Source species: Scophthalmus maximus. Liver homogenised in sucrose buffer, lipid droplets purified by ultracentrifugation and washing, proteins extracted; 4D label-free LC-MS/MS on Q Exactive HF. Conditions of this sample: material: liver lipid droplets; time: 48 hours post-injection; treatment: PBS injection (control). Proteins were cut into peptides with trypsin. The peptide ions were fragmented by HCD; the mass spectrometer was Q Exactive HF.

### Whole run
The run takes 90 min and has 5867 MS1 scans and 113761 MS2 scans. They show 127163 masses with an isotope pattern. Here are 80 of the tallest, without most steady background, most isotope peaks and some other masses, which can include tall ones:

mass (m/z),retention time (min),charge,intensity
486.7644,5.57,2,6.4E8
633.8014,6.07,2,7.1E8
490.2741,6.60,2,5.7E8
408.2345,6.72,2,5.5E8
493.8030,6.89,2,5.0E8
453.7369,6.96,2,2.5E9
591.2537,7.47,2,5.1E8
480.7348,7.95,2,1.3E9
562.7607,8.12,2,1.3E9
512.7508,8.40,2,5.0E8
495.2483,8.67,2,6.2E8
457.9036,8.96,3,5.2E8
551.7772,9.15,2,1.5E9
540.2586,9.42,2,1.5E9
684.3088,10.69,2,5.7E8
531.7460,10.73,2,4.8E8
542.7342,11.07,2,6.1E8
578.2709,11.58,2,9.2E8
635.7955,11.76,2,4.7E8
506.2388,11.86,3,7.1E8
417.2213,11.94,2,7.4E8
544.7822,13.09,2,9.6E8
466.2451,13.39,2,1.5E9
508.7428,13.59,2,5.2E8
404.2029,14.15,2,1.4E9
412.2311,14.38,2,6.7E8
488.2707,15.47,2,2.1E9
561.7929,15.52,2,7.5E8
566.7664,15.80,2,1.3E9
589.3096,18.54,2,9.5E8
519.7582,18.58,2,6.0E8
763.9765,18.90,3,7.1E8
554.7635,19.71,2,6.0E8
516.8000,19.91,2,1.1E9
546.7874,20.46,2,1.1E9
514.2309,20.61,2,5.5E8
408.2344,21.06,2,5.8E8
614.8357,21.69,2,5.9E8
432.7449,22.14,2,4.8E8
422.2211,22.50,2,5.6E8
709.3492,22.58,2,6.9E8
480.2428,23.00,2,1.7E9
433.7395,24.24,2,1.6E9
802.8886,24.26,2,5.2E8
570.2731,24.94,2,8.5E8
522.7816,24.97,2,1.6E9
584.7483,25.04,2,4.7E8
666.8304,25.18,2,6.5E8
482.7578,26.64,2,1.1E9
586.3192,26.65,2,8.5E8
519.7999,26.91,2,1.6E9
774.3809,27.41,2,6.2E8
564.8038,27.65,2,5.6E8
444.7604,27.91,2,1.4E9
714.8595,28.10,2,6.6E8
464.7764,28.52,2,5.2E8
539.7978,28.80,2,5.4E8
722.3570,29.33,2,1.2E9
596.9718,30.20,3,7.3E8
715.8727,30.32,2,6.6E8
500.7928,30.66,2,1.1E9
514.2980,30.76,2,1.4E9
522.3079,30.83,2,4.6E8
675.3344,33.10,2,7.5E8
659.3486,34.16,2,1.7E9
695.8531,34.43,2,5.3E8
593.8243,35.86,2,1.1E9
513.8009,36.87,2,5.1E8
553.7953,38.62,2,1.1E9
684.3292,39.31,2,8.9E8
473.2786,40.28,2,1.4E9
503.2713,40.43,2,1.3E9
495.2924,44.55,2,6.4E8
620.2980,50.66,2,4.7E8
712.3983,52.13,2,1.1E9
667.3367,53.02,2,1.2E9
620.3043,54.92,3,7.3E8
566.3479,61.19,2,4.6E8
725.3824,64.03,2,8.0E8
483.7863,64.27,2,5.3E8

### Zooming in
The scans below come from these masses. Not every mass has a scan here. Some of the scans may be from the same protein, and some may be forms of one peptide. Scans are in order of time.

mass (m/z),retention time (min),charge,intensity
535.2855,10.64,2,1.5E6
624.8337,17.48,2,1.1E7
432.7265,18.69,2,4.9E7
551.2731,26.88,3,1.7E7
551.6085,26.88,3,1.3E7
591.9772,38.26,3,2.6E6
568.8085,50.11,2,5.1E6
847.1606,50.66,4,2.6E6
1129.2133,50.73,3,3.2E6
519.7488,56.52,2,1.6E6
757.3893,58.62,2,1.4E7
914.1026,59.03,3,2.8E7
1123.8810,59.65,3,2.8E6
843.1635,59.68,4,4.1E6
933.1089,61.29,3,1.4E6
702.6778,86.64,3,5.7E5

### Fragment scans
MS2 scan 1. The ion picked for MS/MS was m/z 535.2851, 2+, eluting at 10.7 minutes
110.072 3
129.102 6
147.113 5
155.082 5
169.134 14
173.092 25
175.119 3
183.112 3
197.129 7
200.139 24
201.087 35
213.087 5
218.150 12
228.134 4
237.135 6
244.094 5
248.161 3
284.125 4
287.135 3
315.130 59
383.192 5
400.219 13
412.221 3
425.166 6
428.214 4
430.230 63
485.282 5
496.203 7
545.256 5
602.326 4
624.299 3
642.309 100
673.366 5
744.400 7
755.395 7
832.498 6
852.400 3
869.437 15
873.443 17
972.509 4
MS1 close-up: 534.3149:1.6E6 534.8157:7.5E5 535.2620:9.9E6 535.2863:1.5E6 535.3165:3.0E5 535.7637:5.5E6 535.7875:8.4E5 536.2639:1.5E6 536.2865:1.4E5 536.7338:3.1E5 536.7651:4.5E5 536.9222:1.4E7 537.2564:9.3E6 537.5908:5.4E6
Call: PVEAAAEINR [fairly high]
Protein: Serpin domain-containing protein (F2P81_023823, A0A6A4RMV6)
Marked peaks: {"a2": 169.134, "y1": 175.119, "b2": 197.129, "y5": 602.326, "y6": 673.366, "y7": 744.400, "y8": 873.443, "y9": 972.509}

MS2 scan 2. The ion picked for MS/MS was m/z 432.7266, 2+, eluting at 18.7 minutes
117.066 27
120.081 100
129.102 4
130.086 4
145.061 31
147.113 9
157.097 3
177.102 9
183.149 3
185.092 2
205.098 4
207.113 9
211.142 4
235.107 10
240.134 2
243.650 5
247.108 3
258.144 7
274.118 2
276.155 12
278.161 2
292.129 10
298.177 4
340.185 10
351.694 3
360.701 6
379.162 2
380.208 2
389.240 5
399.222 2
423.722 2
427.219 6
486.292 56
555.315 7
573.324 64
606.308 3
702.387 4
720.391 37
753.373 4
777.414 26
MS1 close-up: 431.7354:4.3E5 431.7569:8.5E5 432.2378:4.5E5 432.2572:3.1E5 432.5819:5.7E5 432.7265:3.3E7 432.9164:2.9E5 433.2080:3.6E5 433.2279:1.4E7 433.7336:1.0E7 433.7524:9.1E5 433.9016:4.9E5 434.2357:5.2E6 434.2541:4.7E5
Call: SGFSPLEK [high]
Protein: Serpin domain-containing protein (F2P81_023823, A0A6A4RMV6)
Marked peaks: {"a2": 117.066, "imm F": 120.081, "y1-H2O": 129.102, "y1-NH3": 130.086, "b2": 145.061, "y1": 147.113, "internal SP-CO": 157.097, "internal GF-CO": 177.102, "internal PL-CO": 183.149, "internal SP": 185.092, "internal GF": 205.098, "internal FS-CO": 207.113, "internal PL": 211.142, "internal FS": 235.107, "y4(2+)": 243.650, "y2-H2O": 258.144, "b3-H2O": 274.118, "y2": 276.155, "y5-H2O(2+)": 278.161, "b3": 292.129, "internal SPL": 298.177, "internal PLE": 340.185, "y6-H2O(2+)": 351.694, "y6(2+)": 360.701, "b4": 379.162, "y7-H2O(2+)": 380.208, "y3": 389.240, "precursor-H2O(2+)": 423.722, "internal SPLE": 427.219, "y4": 486.292, "y5-H2O": 555.315, "y5": 573.324, "y6-H2O": 702.387, "y6": 720.391, "y7": 777.414}

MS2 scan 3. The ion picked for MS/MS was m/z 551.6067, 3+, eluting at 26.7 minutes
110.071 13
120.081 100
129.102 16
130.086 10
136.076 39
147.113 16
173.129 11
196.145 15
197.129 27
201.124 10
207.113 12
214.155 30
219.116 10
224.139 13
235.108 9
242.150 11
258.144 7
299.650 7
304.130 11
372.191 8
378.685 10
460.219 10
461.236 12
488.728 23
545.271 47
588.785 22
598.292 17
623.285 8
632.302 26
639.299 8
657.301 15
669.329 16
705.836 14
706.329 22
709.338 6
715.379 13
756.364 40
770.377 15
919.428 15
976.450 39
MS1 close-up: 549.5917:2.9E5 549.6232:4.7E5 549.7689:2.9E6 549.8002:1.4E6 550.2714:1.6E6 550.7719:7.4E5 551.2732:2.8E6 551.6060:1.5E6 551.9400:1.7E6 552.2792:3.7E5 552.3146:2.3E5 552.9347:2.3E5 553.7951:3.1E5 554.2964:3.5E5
Call: QLFSSLGYSAHDQAK with an M+1 precursor [high]
Protein: Serpin domain-containing protein (F2P81_023823, A0A6A4RMV6)
Marked peaks: {"imm H": 110.071, "imm F": 120.081, "y1-H2O": 129.102, "y1-NH3": 130.086, "imm Y": 136.076, "y1": 147.113, "y2-NH3": 201.124, "internal FS-CO": 207.113, "a2": 214.155, "b2-H2O": 224.139, "internal FS": 235.108, "b2": 242.150, "internal SLG": 258.144, "y5(2+)": 299.650, "b3-NH3": 372.191, "y7(2+)": 378.685, "y8(2+)": 460.219, "y4": 461.236, "y9(2+)": 488.728, "y10(2+)": 545.271, "y11(2+)": 588.785, "y5": 598.292, "y12(2+)": 632.302, "y6": 669.329, "y13(2+)": 705.836, "b7-H2O": 715.379, "y7": 756.364, "y8": 919.428, "y9": 976.450}

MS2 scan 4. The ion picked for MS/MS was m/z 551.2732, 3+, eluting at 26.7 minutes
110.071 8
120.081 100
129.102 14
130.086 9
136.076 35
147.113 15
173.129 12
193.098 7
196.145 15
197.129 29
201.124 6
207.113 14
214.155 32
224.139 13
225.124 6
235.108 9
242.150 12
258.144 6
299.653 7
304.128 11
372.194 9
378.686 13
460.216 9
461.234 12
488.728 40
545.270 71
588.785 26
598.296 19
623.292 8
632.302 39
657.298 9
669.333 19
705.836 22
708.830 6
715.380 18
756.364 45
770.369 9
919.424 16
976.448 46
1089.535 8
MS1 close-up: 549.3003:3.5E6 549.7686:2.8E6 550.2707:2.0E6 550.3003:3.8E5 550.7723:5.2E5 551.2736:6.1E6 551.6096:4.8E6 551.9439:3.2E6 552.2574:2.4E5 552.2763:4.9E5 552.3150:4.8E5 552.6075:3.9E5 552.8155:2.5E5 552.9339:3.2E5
Call: QLFSSLGYSAHDQAK [high]
Protein: Serpin domain-containing protein (F2P81_023823, A0A6A4RMV6)
Marked peaks: {"imm H": 110.071, "imm F": 120.081, "y1-H2O": 129.102, "y1-NH3": 130.086, "imm Y": 136.076, "y1": 147.113, "y2-NH3": 201.124, "internal FS-CO": 207.113, "a2": 214.155, "b2-H2O": 224.139, "b2-NH3": 225.124, "internal FS": 235.108, "b2": 242.150, "internal SLG": 258.144, "y5(2+)": 299.653, "b3-NH3": 372.194, "y7(2+)": 378.686, "y8(2+)": 460.216, "y4": 461.234, "y9(2+)": 488.728, "y10(2+)": 545.270, "y11(2+)": 588.785, "y5": 598.296, "y12-H2O(2+)": 623.292, "y12(2+)": 632.302, "y6": 669.333, "y13(2+)": 705.836, "b13-H2O(2+)": 708.830, "b7-H2O": 715.380, "y7": 756.364, "y8": 919.424, "y9": 976.448, "y10": 1089.535}

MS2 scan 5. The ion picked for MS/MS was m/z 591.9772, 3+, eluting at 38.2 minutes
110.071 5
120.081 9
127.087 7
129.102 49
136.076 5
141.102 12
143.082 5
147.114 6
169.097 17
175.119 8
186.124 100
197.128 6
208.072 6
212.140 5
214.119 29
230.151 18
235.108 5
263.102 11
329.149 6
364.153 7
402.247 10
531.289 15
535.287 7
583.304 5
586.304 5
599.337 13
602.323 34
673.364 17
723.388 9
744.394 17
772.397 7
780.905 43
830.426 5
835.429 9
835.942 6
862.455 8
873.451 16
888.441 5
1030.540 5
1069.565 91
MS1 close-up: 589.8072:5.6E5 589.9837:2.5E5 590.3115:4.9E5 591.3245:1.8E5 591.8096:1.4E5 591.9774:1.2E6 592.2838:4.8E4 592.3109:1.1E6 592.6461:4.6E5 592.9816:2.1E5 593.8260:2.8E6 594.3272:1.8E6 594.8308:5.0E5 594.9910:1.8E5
Against scan 1, the neutral mass is about 704.35 Da heavier. Shared peaks include scan 1's y1, y5, y6, y7 and y8.
Call: NVDFTKPVEAAAEINR [high]
Protein: Serpin domain-containing protein (F2P81_023823, A0A6A4RMV6)
Marked peaks: {"imm F": 120.081, "internal AA": 143.082, "y1": 175.119, "a2": 186.124, "internal PV": 197.128, "internal TK-H2O": 212.140, "b2": 214.119, "internal TK": 230.151, "internal DF-CO": 235.108, "internal DF": 263.102, "b3": 329.149, "internal DFT": 364.153, "y3": 402.247, "y4": 531.289, "y10(2+)": 535.287, "precursor-NH3(3+)": 586.304, "y11(2+)": 599.337, "y5": 602.323, "y6": 673.364, "y13(2+)": 723.388, "y7": 744.394, "y14-NH3(2+)": 772.397, "y14(2+)": 780.905, "y15(2+)": 830.426, "y8": 873.451, "b9": 1030.540, "y10": 1069.565}

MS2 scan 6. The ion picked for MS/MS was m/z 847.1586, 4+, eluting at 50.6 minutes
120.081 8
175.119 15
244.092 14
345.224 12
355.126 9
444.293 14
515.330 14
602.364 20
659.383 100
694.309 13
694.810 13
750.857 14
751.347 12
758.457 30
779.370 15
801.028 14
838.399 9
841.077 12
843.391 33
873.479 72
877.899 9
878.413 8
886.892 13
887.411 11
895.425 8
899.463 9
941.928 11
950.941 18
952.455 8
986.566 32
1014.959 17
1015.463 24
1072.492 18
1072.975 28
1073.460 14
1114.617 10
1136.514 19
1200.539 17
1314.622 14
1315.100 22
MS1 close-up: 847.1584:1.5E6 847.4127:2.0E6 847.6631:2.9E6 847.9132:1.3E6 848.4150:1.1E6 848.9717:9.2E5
Call: INEAYHHLFDM(ox)LGQSQQDQQLDVGSAVAVR [high]
Protein: Serpin domain-containing protein (F2P81_023823, A0A6A4RMV6)
Marked peaks: {"imm F": 120.081, "y1": 175.119, "internal NE": 244.092, "y3": 345.224, "y4": 444.293, "y5": 515.330, "y6": 602.364, "y7": 659.383, "b11(2+)": 694.309, "b11(2+) iso1": 694.810, "b12(2+)": 750.857, "y8": 758.457, "b13(2+)": 779.370, "b21(3+)": 838.399, "b14(2+)": 843.391, "y9": 873.479, "b15-H2O(2+)": 877.899, "b15(2+)": 886.892, "b16-H2O(2+)": 941.928, "b16(2+)": 950.941, "y10": 986.566, "b17(2+)": 1014.959, "b17(2+) iso1": 1015.463, "b18(2+)": 1072.492, "y11": 1114.617, "b19(2+)": 1136.514, "b20(2+)": 1200.539}

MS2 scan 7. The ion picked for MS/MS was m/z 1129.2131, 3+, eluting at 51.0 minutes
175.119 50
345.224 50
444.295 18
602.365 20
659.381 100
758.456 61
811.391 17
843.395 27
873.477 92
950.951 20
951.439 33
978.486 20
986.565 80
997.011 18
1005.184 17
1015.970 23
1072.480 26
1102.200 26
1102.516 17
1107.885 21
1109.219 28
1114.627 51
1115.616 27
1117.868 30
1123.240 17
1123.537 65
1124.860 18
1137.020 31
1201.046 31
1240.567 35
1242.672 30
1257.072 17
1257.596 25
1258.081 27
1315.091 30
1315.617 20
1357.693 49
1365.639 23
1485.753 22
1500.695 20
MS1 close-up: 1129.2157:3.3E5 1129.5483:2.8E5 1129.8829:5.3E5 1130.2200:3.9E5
The same neutral mass as scan 6, in a different charge state and at about the same time. Shared peaks include scan 6's y3, y4, y6, y7, y8, y9, y10 and y11.
Call: INEAYHHLFDM(ox)LGQSQQDQQLDVGSAVAVR [high]
Protein: Serpin domain-containing protein (F2P81_023823, A0A6A4RMV6)
Marked peaks: {"y1": 175.119, "y3": 345.224, "y4": 444.295, "y6": 602.365, "y7": 659.381, "y8": 758.456, "b14(2+)": 843.395, "y9": 873.477, "b16(2+)": 950.951, "b8": 978.486, "y10": 986.565, "b18(2+)": 1072.480, "precursor-CH4SO(3+)": 1107.885, "y11": 1114.627, "precursor-NH3(3+)": 1123.537, "b10": 1240.567, "y12": 1242.672, "b21(2+)": 1257.072, "y13": 1357.693, "y14": 1485.753, "b12": 1500.695}

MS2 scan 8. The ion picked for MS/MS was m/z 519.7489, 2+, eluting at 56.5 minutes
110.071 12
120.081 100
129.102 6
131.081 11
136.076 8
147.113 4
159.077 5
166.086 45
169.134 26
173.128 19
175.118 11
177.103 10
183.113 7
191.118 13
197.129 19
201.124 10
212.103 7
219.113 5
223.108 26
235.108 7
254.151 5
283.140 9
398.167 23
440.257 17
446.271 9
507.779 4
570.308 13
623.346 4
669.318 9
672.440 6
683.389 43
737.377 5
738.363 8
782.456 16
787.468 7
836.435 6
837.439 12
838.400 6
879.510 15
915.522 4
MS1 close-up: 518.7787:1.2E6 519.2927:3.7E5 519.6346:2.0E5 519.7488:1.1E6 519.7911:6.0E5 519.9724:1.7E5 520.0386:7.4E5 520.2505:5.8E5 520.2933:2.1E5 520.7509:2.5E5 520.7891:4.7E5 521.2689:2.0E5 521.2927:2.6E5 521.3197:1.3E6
Call: LSAPNADFGF [medium]
Protein: Serpin domain-containing protein (F2P81_023823, A0A6A4RMV6), if the peptide is right
Marked peaks: {"imm F": 120.081, "y1": 166.086, "a2": 173.128, "b2-H2O": 183.113, "b2": 201.124, "y2": 223.108, "b3-H2O": 254.151, "internal APN": 283.140, "internal PNAD": 398.167, "b7": 669.318}

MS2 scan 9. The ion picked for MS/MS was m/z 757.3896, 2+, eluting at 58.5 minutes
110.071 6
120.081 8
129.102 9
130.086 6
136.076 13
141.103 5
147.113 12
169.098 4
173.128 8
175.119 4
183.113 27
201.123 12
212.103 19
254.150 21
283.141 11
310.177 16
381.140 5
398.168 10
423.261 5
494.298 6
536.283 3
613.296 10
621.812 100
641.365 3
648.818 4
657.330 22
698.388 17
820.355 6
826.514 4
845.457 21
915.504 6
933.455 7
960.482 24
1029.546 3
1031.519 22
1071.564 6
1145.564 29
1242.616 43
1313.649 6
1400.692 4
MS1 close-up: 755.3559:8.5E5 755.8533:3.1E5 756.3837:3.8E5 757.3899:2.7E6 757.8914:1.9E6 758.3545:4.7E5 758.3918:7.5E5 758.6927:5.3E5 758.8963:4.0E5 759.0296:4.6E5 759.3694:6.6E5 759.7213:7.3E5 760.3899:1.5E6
Call: LSAPNADFGFALYK [high]
Protein: Serpin domain-containing protein (F2P81_023823, A0A6A4RMV6)
Marked peaks: {"imm F": 120.081, "y1-H2O": 129.102, "y1-NH3": 130.086, "imm Y": 136.076, "internal AP-CO": 141.103, "y1": 147.113, "internal AP": 169.098, "a2": 173.128, "b2-H2O": 183.113, "b2": 201.123, "internal PN": 212.103, "b3-H2O": 254.150, "internal APN": 283.141, "y2": 310.177, "internal PNAD": 398.168, "y3": 423.261, "y4": 494.298, "b6-H2O": 536.283, "y11-NH3(2+)": 613.296, "y11(2+)": 621.812, "y5": 641.365, "y12-NH3(2+)": 648.818, "y12(2+)": 657.330, "y6": 698.388, "y7": 845.457, "y8": 960.482, "y9": 1031.519, "y10": 1145.564, "y11": 1242.616, "y12": 1313.649, "y13": 1400.692}

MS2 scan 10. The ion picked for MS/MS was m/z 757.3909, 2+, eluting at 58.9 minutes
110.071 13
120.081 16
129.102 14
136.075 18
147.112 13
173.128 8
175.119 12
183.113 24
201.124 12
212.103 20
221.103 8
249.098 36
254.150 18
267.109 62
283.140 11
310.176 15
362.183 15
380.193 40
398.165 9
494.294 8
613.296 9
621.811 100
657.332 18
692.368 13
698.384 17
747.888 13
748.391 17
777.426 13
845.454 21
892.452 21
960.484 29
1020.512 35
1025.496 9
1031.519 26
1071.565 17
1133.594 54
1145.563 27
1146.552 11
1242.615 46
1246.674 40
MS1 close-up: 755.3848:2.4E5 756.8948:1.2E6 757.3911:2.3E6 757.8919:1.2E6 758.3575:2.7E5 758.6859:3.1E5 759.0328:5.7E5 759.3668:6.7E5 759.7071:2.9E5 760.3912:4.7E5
Same precursor as scan 9 and at about the same time. The peaks in common include scan 9's y6, y7, y8, y9, y10, y11, y11(2+) and y12(2+).
Call: LSAPNADFGFALYK [high]
Protein: Serpin domain-containing protein (F2P81_023823, A0A6A4RMV6)
Marked peaks: {"imm F": 120.081, "y1-H2O": 129.102, "imm Y": 136.075, "y1": 147.112, "a2": 173.128, "b2-H2O": 183.113, "b2": 201.124, "internal PN": 212.103, "b3-H2O": 254.150, "internal APN": 283.140, "y2": 310.176, "internal PNAD": 398.165, "y4": 494.294, "y11-NH3(2+)": 613.296, "y11(2+)": 621.811, "y12(2+)": 657.332, "y6": 698.384, "precursor-H2O(2+)": 748.391, "y7": 845.454, "y8": 960.484, "y9": 1031.519, "y10": 1145.563, "y11": 1242.615}

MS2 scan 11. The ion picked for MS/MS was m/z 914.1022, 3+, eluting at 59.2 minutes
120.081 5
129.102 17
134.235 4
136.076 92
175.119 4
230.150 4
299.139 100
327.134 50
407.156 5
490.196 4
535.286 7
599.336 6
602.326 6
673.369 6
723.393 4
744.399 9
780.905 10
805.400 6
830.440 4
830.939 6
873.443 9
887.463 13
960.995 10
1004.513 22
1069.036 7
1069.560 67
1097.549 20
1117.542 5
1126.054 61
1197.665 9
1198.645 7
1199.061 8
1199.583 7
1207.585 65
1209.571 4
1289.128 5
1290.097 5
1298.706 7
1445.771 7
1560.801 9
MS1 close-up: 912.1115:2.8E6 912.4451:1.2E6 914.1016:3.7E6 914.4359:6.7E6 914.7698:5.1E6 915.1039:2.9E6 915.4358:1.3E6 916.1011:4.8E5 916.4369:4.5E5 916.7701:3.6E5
Relative to scan 5, this peptide measures about 966.38 Da heavier. The peaks in common include scan 5's y7, y8, y10, y10(2+), y11(2+), y13(2+), y14(2+) and y15(2+).
Call: YYYGGESFNVDFTKPVEAAAEINR [high]
Protein: Serpin domain-containing protein (F2P81_023823, A0A6A4RMV6)
Marked peaks: {"imm F": 120.081, "imm Y": 136.076, "y1": 175.119, "internal TK": 230.150, "a2": 299.139, "b2": 327.134, "internal YGGE": 407.156, "b3": 490.196, "y10(2+)": 535.286, "y11(2+)": 599.336, "y5": 602.326, "y6": 673.369, "y13(2+)": 723.393, "y7": 744.399, "y14(2+)": 780.905, "y15(2+)": 830.440, "y15(2+) iso1": 830.939, "y8": 873.443, "y16(2+)": 887.463, "y17(2+)": 960.995, "y18(2+)": 1004.513, "y19(2+)": 1069.036, "y10": 1069.560, "y20(2+)": 1097.549, "y21-NH3(2+)": 1117.542, "y21(2+)": 1126.054, "y11": 1197.665, "y22-NH3(2+)": 1199.061, "y22(2+)": 1207.585, "y23(2+)": 1289.128, "y12": 1298.706, "y13": 1445.771, "y14": 1560.801}

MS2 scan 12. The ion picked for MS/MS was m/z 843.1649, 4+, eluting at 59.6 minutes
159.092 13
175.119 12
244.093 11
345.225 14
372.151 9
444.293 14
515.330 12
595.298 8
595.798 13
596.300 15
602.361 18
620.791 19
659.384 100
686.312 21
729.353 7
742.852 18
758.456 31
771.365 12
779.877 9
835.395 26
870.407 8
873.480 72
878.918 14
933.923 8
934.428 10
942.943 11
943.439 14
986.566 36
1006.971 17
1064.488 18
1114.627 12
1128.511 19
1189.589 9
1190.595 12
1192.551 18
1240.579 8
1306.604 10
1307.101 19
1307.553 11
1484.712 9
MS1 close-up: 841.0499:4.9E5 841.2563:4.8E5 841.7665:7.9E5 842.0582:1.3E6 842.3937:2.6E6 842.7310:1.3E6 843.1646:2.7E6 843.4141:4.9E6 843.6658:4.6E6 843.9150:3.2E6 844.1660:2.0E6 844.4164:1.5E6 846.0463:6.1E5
Relative to scan 6, this peptide measures about 15.97 Da lighter. The peaks in common include that scan's y4, y5, y6, y7, y8, y9, y10 and y11. Moved by the same mass, divided by the ion's charge: scan 6's b11(2+) to 686.312, b13(2+) to 771.365, b14(2+) to 835.395, b15(2+) to 878.918, b16(2+) to 942.943.
Call: INEAYHHLFDMLGQSQQDQQLDVGSAVAVR [high]
Protein: Serpin domain-containing protein (F2P81_023823, A0A6A4RMV6)
Marked peaks: {"y1": 175.119, "internal NE": 244.093, "y3": 345.225, "internal QQD": 372.151, "y4": 444.293, "y5": 515.330, "y6": 602.361, "b10(2+)": 620.791, "y7": 659.384, "b11(2+)": 686.312, "b12(2+)": 742.852, "y8": 758.456, "b13(2+)": 771.365, "b14(2+)": 835.395, "b15-NH3(2+)": 870.407, "y9": 873.480, "b15(2+)": 878.918, "b16-H2O(2+)": 933.923, "b16-NH3(2+)": 934.428, "b16(2+)": 942.943, "b16(2+) iso1": 943.439, "y10": 986.566, "b17(2+)": 1006.971, "b18(2+)": 1064.488, "y11": 1114.627, "b19(2+)": 1128.511, "b20(2+)": 1192.551, "b10": 1240.579, "b22(2+)": 1306.604, "b22(2+) iso1": 1307.101, "b12": 1484.712}

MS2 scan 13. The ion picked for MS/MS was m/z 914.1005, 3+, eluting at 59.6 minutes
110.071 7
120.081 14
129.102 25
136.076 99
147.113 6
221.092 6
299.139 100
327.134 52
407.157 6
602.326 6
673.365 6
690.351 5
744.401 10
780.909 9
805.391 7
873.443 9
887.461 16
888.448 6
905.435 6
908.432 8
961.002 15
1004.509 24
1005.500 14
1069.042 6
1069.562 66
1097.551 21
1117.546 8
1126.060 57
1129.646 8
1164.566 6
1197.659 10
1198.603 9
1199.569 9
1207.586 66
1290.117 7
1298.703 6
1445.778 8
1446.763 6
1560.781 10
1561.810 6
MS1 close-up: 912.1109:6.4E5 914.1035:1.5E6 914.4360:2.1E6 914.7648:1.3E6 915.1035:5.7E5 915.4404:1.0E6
The same precursor as scan 11 and at about the same time. The peaks in common include scan 11's y14(2+), y16(2+), y17(2+), y18(2+), y19(2+), y20(2+), y21(2+) and y22(2+).
Call: YYYGGESFNVDFTKPVEAAAEINR [high]
Protein: Serpin domain-containing protein (F2P81_023823, A0A6A4RMV6)
Marked peaks: {"imm F": 120.081, "imm Y": 136.076, "internal YG": 221.092, "a2": 299.139, "b2": 327.134, "internal YGGE": 407.157, "y5": 602.326, "y6": 673.365, "y7": 744.401, "y14(2+)": 780.909, "y22(3+)": 805.391, "y8": 873.443, "y16(2+)": 887.461, "precursor-NH3(3+)": 908.432, "y17(2+)": 961.002, "y18(2+)": 1004.509, "y19(2+)": 1069.042, "y10": 1069.562, "y20(2+)": 1097.551, "y21-NH3(2+)": 1117.546, "y21(2+)": 1126.060, "y11": 1197.659, "y22(2+)": 1207.586, "y12": 1298.703, "y13": 1445.778, "y14": 1560.781}

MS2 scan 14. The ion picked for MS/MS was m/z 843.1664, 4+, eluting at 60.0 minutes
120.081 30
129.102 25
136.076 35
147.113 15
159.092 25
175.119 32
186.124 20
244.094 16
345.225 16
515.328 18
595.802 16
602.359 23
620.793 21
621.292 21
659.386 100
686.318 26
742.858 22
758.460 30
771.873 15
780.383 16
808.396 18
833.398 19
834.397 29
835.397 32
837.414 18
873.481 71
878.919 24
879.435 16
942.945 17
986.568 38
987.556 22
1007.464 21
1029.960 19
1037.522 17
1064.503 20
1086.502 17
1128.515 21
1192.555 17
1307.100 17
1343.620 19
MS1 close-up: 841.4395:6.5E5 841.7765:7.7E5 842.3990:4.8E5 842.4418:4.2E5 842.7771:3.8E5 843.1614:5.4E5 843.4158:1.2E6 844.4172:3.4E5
Same precursor as scan 12 and at about the same time. Shared peaks include that scan's y1, y3, y5, y6, y7, y8, y9 and y10.
Call: INEAYHHLFDMLGQSQQDQQLDVGSAVAVR [high]
Protein: Serpin domain-containing protein (F2P81_023823, A0A6A4RMV6)
Marked peaks: {"imm F": 120.081, "imm Y": 136.076, "y1": 175.119, "internal NE": 244.094, "y3": 345.225, "y5": 515.328, "y6": 602.359, "b10(2+)": 620.793, "b10(2+) iso1": 621.292, "y7": 659.386, "b11(2+)": 686.318, "b12(2+)": 742.858, "y8": 758.460, "b14(2+)": 835.397, "y9": 873.481, "b15(2+)": 878.919, "b16(2+)": 942.945, "y10": 986.568, "b19(2+)": 1128.515, "b20(2+)": 1192.555}

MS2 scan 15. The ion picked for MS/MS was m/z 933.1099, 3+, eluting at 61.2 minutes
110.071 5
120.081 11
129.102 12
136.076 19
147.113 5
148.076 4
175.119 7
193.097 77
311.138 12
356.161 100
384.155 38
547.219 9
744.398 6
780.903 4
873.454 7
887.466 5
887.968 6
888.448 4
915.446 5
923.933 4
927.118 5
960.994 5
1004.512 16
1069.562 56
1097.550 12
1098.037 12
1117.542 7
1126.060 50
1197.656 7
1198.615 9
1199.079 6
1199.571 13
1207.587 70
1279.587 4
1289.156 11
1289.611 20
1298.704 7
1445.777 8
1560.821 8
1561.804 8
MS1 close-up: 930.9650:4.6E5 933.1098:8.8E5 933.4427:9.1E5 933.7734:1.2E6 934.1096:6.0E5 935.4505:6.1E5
Against scan 11, this peptide measures about 57.02 Da heavier. The peaks in common include scan 11's y14, y14(2+), y16(2+), y17(2+), y18(2+), y20(2+), y21(2+) and y22(2+). Moved by the same mass: that scan's b2 to 384.155, b3 to 547.219.
Call: (cam)-YYYGGESFNVDFTKPVEAAAEINR [medium]
Protein: Serpin domain-containing protein (F2P81_023823, A0A6A4RMV6), if the peptide is right
Marked peaks: {"imm F": 120.081, "imm Y": 136.076, "y1": 175.119, "a1": 193.097, "a2": 356.161, "b2": 384.155, "b3": 547.219, "y7": 744.398, "y14(2+)": 780.903, "y8": 873.454, "y16(2+)": 887.466, "y16(2+) iso1": 887.968, "precursor-H2O(3+)": 927.118, "y17(2+)": 960.994, "y18(2+)": 1004.512, "y10": 1069.562, "y20(2+)": 1097.550, "y21-NH3(2+)": 1117.542, "y21(2+)": 1126.060, "y11": 1197.656, "y22-NH3(2+)": 1199.079, "y22-NH3(2+) iso1": 1199.571, "y22(2+)": 1207.587, "y12": 1298.704, "y13": 1445.777, "y14": 1560.821}

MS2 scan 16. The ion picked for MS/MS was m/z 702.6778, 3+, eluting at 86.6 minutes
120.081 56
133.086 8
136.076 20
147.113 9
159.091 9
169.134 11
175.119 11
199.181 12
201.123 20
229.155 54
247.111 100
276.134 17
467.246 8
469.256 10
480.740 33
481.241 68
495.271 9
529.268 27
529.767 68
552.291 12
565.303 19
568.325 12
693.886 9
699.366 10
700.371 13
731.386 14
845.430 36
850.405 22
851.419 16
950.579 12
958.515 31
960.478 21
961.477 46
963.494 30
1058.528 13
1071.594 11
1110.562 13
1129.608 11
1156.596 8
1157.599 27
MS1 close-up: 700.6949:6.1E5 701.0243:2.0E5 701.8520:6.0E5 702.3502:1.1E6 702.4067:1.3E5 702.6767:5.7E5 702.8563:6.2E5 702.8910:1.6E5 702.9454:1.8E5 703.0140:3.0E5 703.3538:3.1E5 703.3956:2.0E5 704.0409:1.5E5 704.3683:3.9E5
Call: DLNNEM(ox)AMVLINYVFFR with an M+1 precursor [low]; alternatively DLNNEMAM(ox)VLINYVFFR with an M+1 precursor [low]
Protein: Serpin domain-containing protein (F2P81_023823, A0A6A4RMV6)
Marked peaks (first sequence): {"imm F": 120.081, "imm Y": 136.076, "y1": 175.119, "a2": 201.123, "y3": 469.256, "y4": 568.325, "y5": 731.386, "y6": 845.430, "y7": 958.515, "y8": 1071.594}

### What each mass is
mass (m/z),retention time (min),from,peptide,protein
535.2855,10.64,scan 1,PVEAAAEINR,Serpin domain-containing protein (A0A6A4RMV6)
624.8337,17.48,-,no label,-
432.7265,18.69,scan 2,SGFSPLEK,Serpin domain-containing protein (A0A6A4RMV6)
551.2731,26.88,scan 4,QLFSSLGYSAHDQAK,Serpin domain-containing protein (A0A6A4RMV6)
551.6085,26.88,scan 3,QLFSSLGYSAHDQAK with an M+1 precursor,Serpin domain-containing protein (A0A6A4RMV6)
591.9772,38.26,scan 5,NVDFTKPVEAAAEINR,Serpin domain-containing protein (A0A6A4RMV6)
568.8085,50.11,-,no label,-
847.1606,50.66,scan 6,INEAYHHLFDM(ox)LGQSQQDQQLDVGSAVAVR,Serpin domain-containing protein (A0A6A4RMV6)
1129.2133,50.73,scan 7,INEAYHHLFDM(ox)LGQSQQDQQLDVGSAVAVR,Serpin domain-containing protein (A0A6A4RMV6)
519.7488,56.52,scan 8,LSAPNADFGF (uncertain),"Serpin domain-containing protein (A0A6A4RMV6), if the peptide is right"
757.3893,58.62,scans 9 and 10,LSAPNADFGFALYK,Serpin domain-containing protein (A0A6A4RMV6)
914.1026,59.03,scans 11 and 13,YYYGGESFNVDFTKPVEAAAEINR,Serpin domain-containing protein (A0A6A4RMV6)
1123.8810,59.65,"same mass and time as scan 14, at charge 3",INEAYHHLFDMLGQSQQDQQLDVGSAVAVR,Serpin domain-containing protein (A0A6A4RMV6)
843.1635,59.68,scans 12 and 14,INEAYHHLFDMLGQSQQDQQLDVGSAVAVR,Serpin domain-containing protein (A0A6A4RMV6)
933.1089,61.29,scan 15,(cam)-YYYGGESFNVDFTKPVEAAAEINR (uncertain),"Serpin domain-containing protein (A0A6A4RMV6), if the peptide is right"
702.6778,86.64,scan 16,DLNNEM(ox)AMVLINYVFFR with an M+1 precursor (site uncertain),Serpin domain-containing protein (A0A6A4RMV6)

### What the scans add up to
- Scans 1, 2, 3, 4, 5, 6, 7, 9, 10, 11, 12, 13, 14 and 16: 8 peptides of Serpin domain-containing protein (F2P81_023823, A0A6A4RMV6). These scans cover residues 171-184, 221-273, 280-303 and 319-335 of its 538 residues. Scans 8 and 15 may belong here too.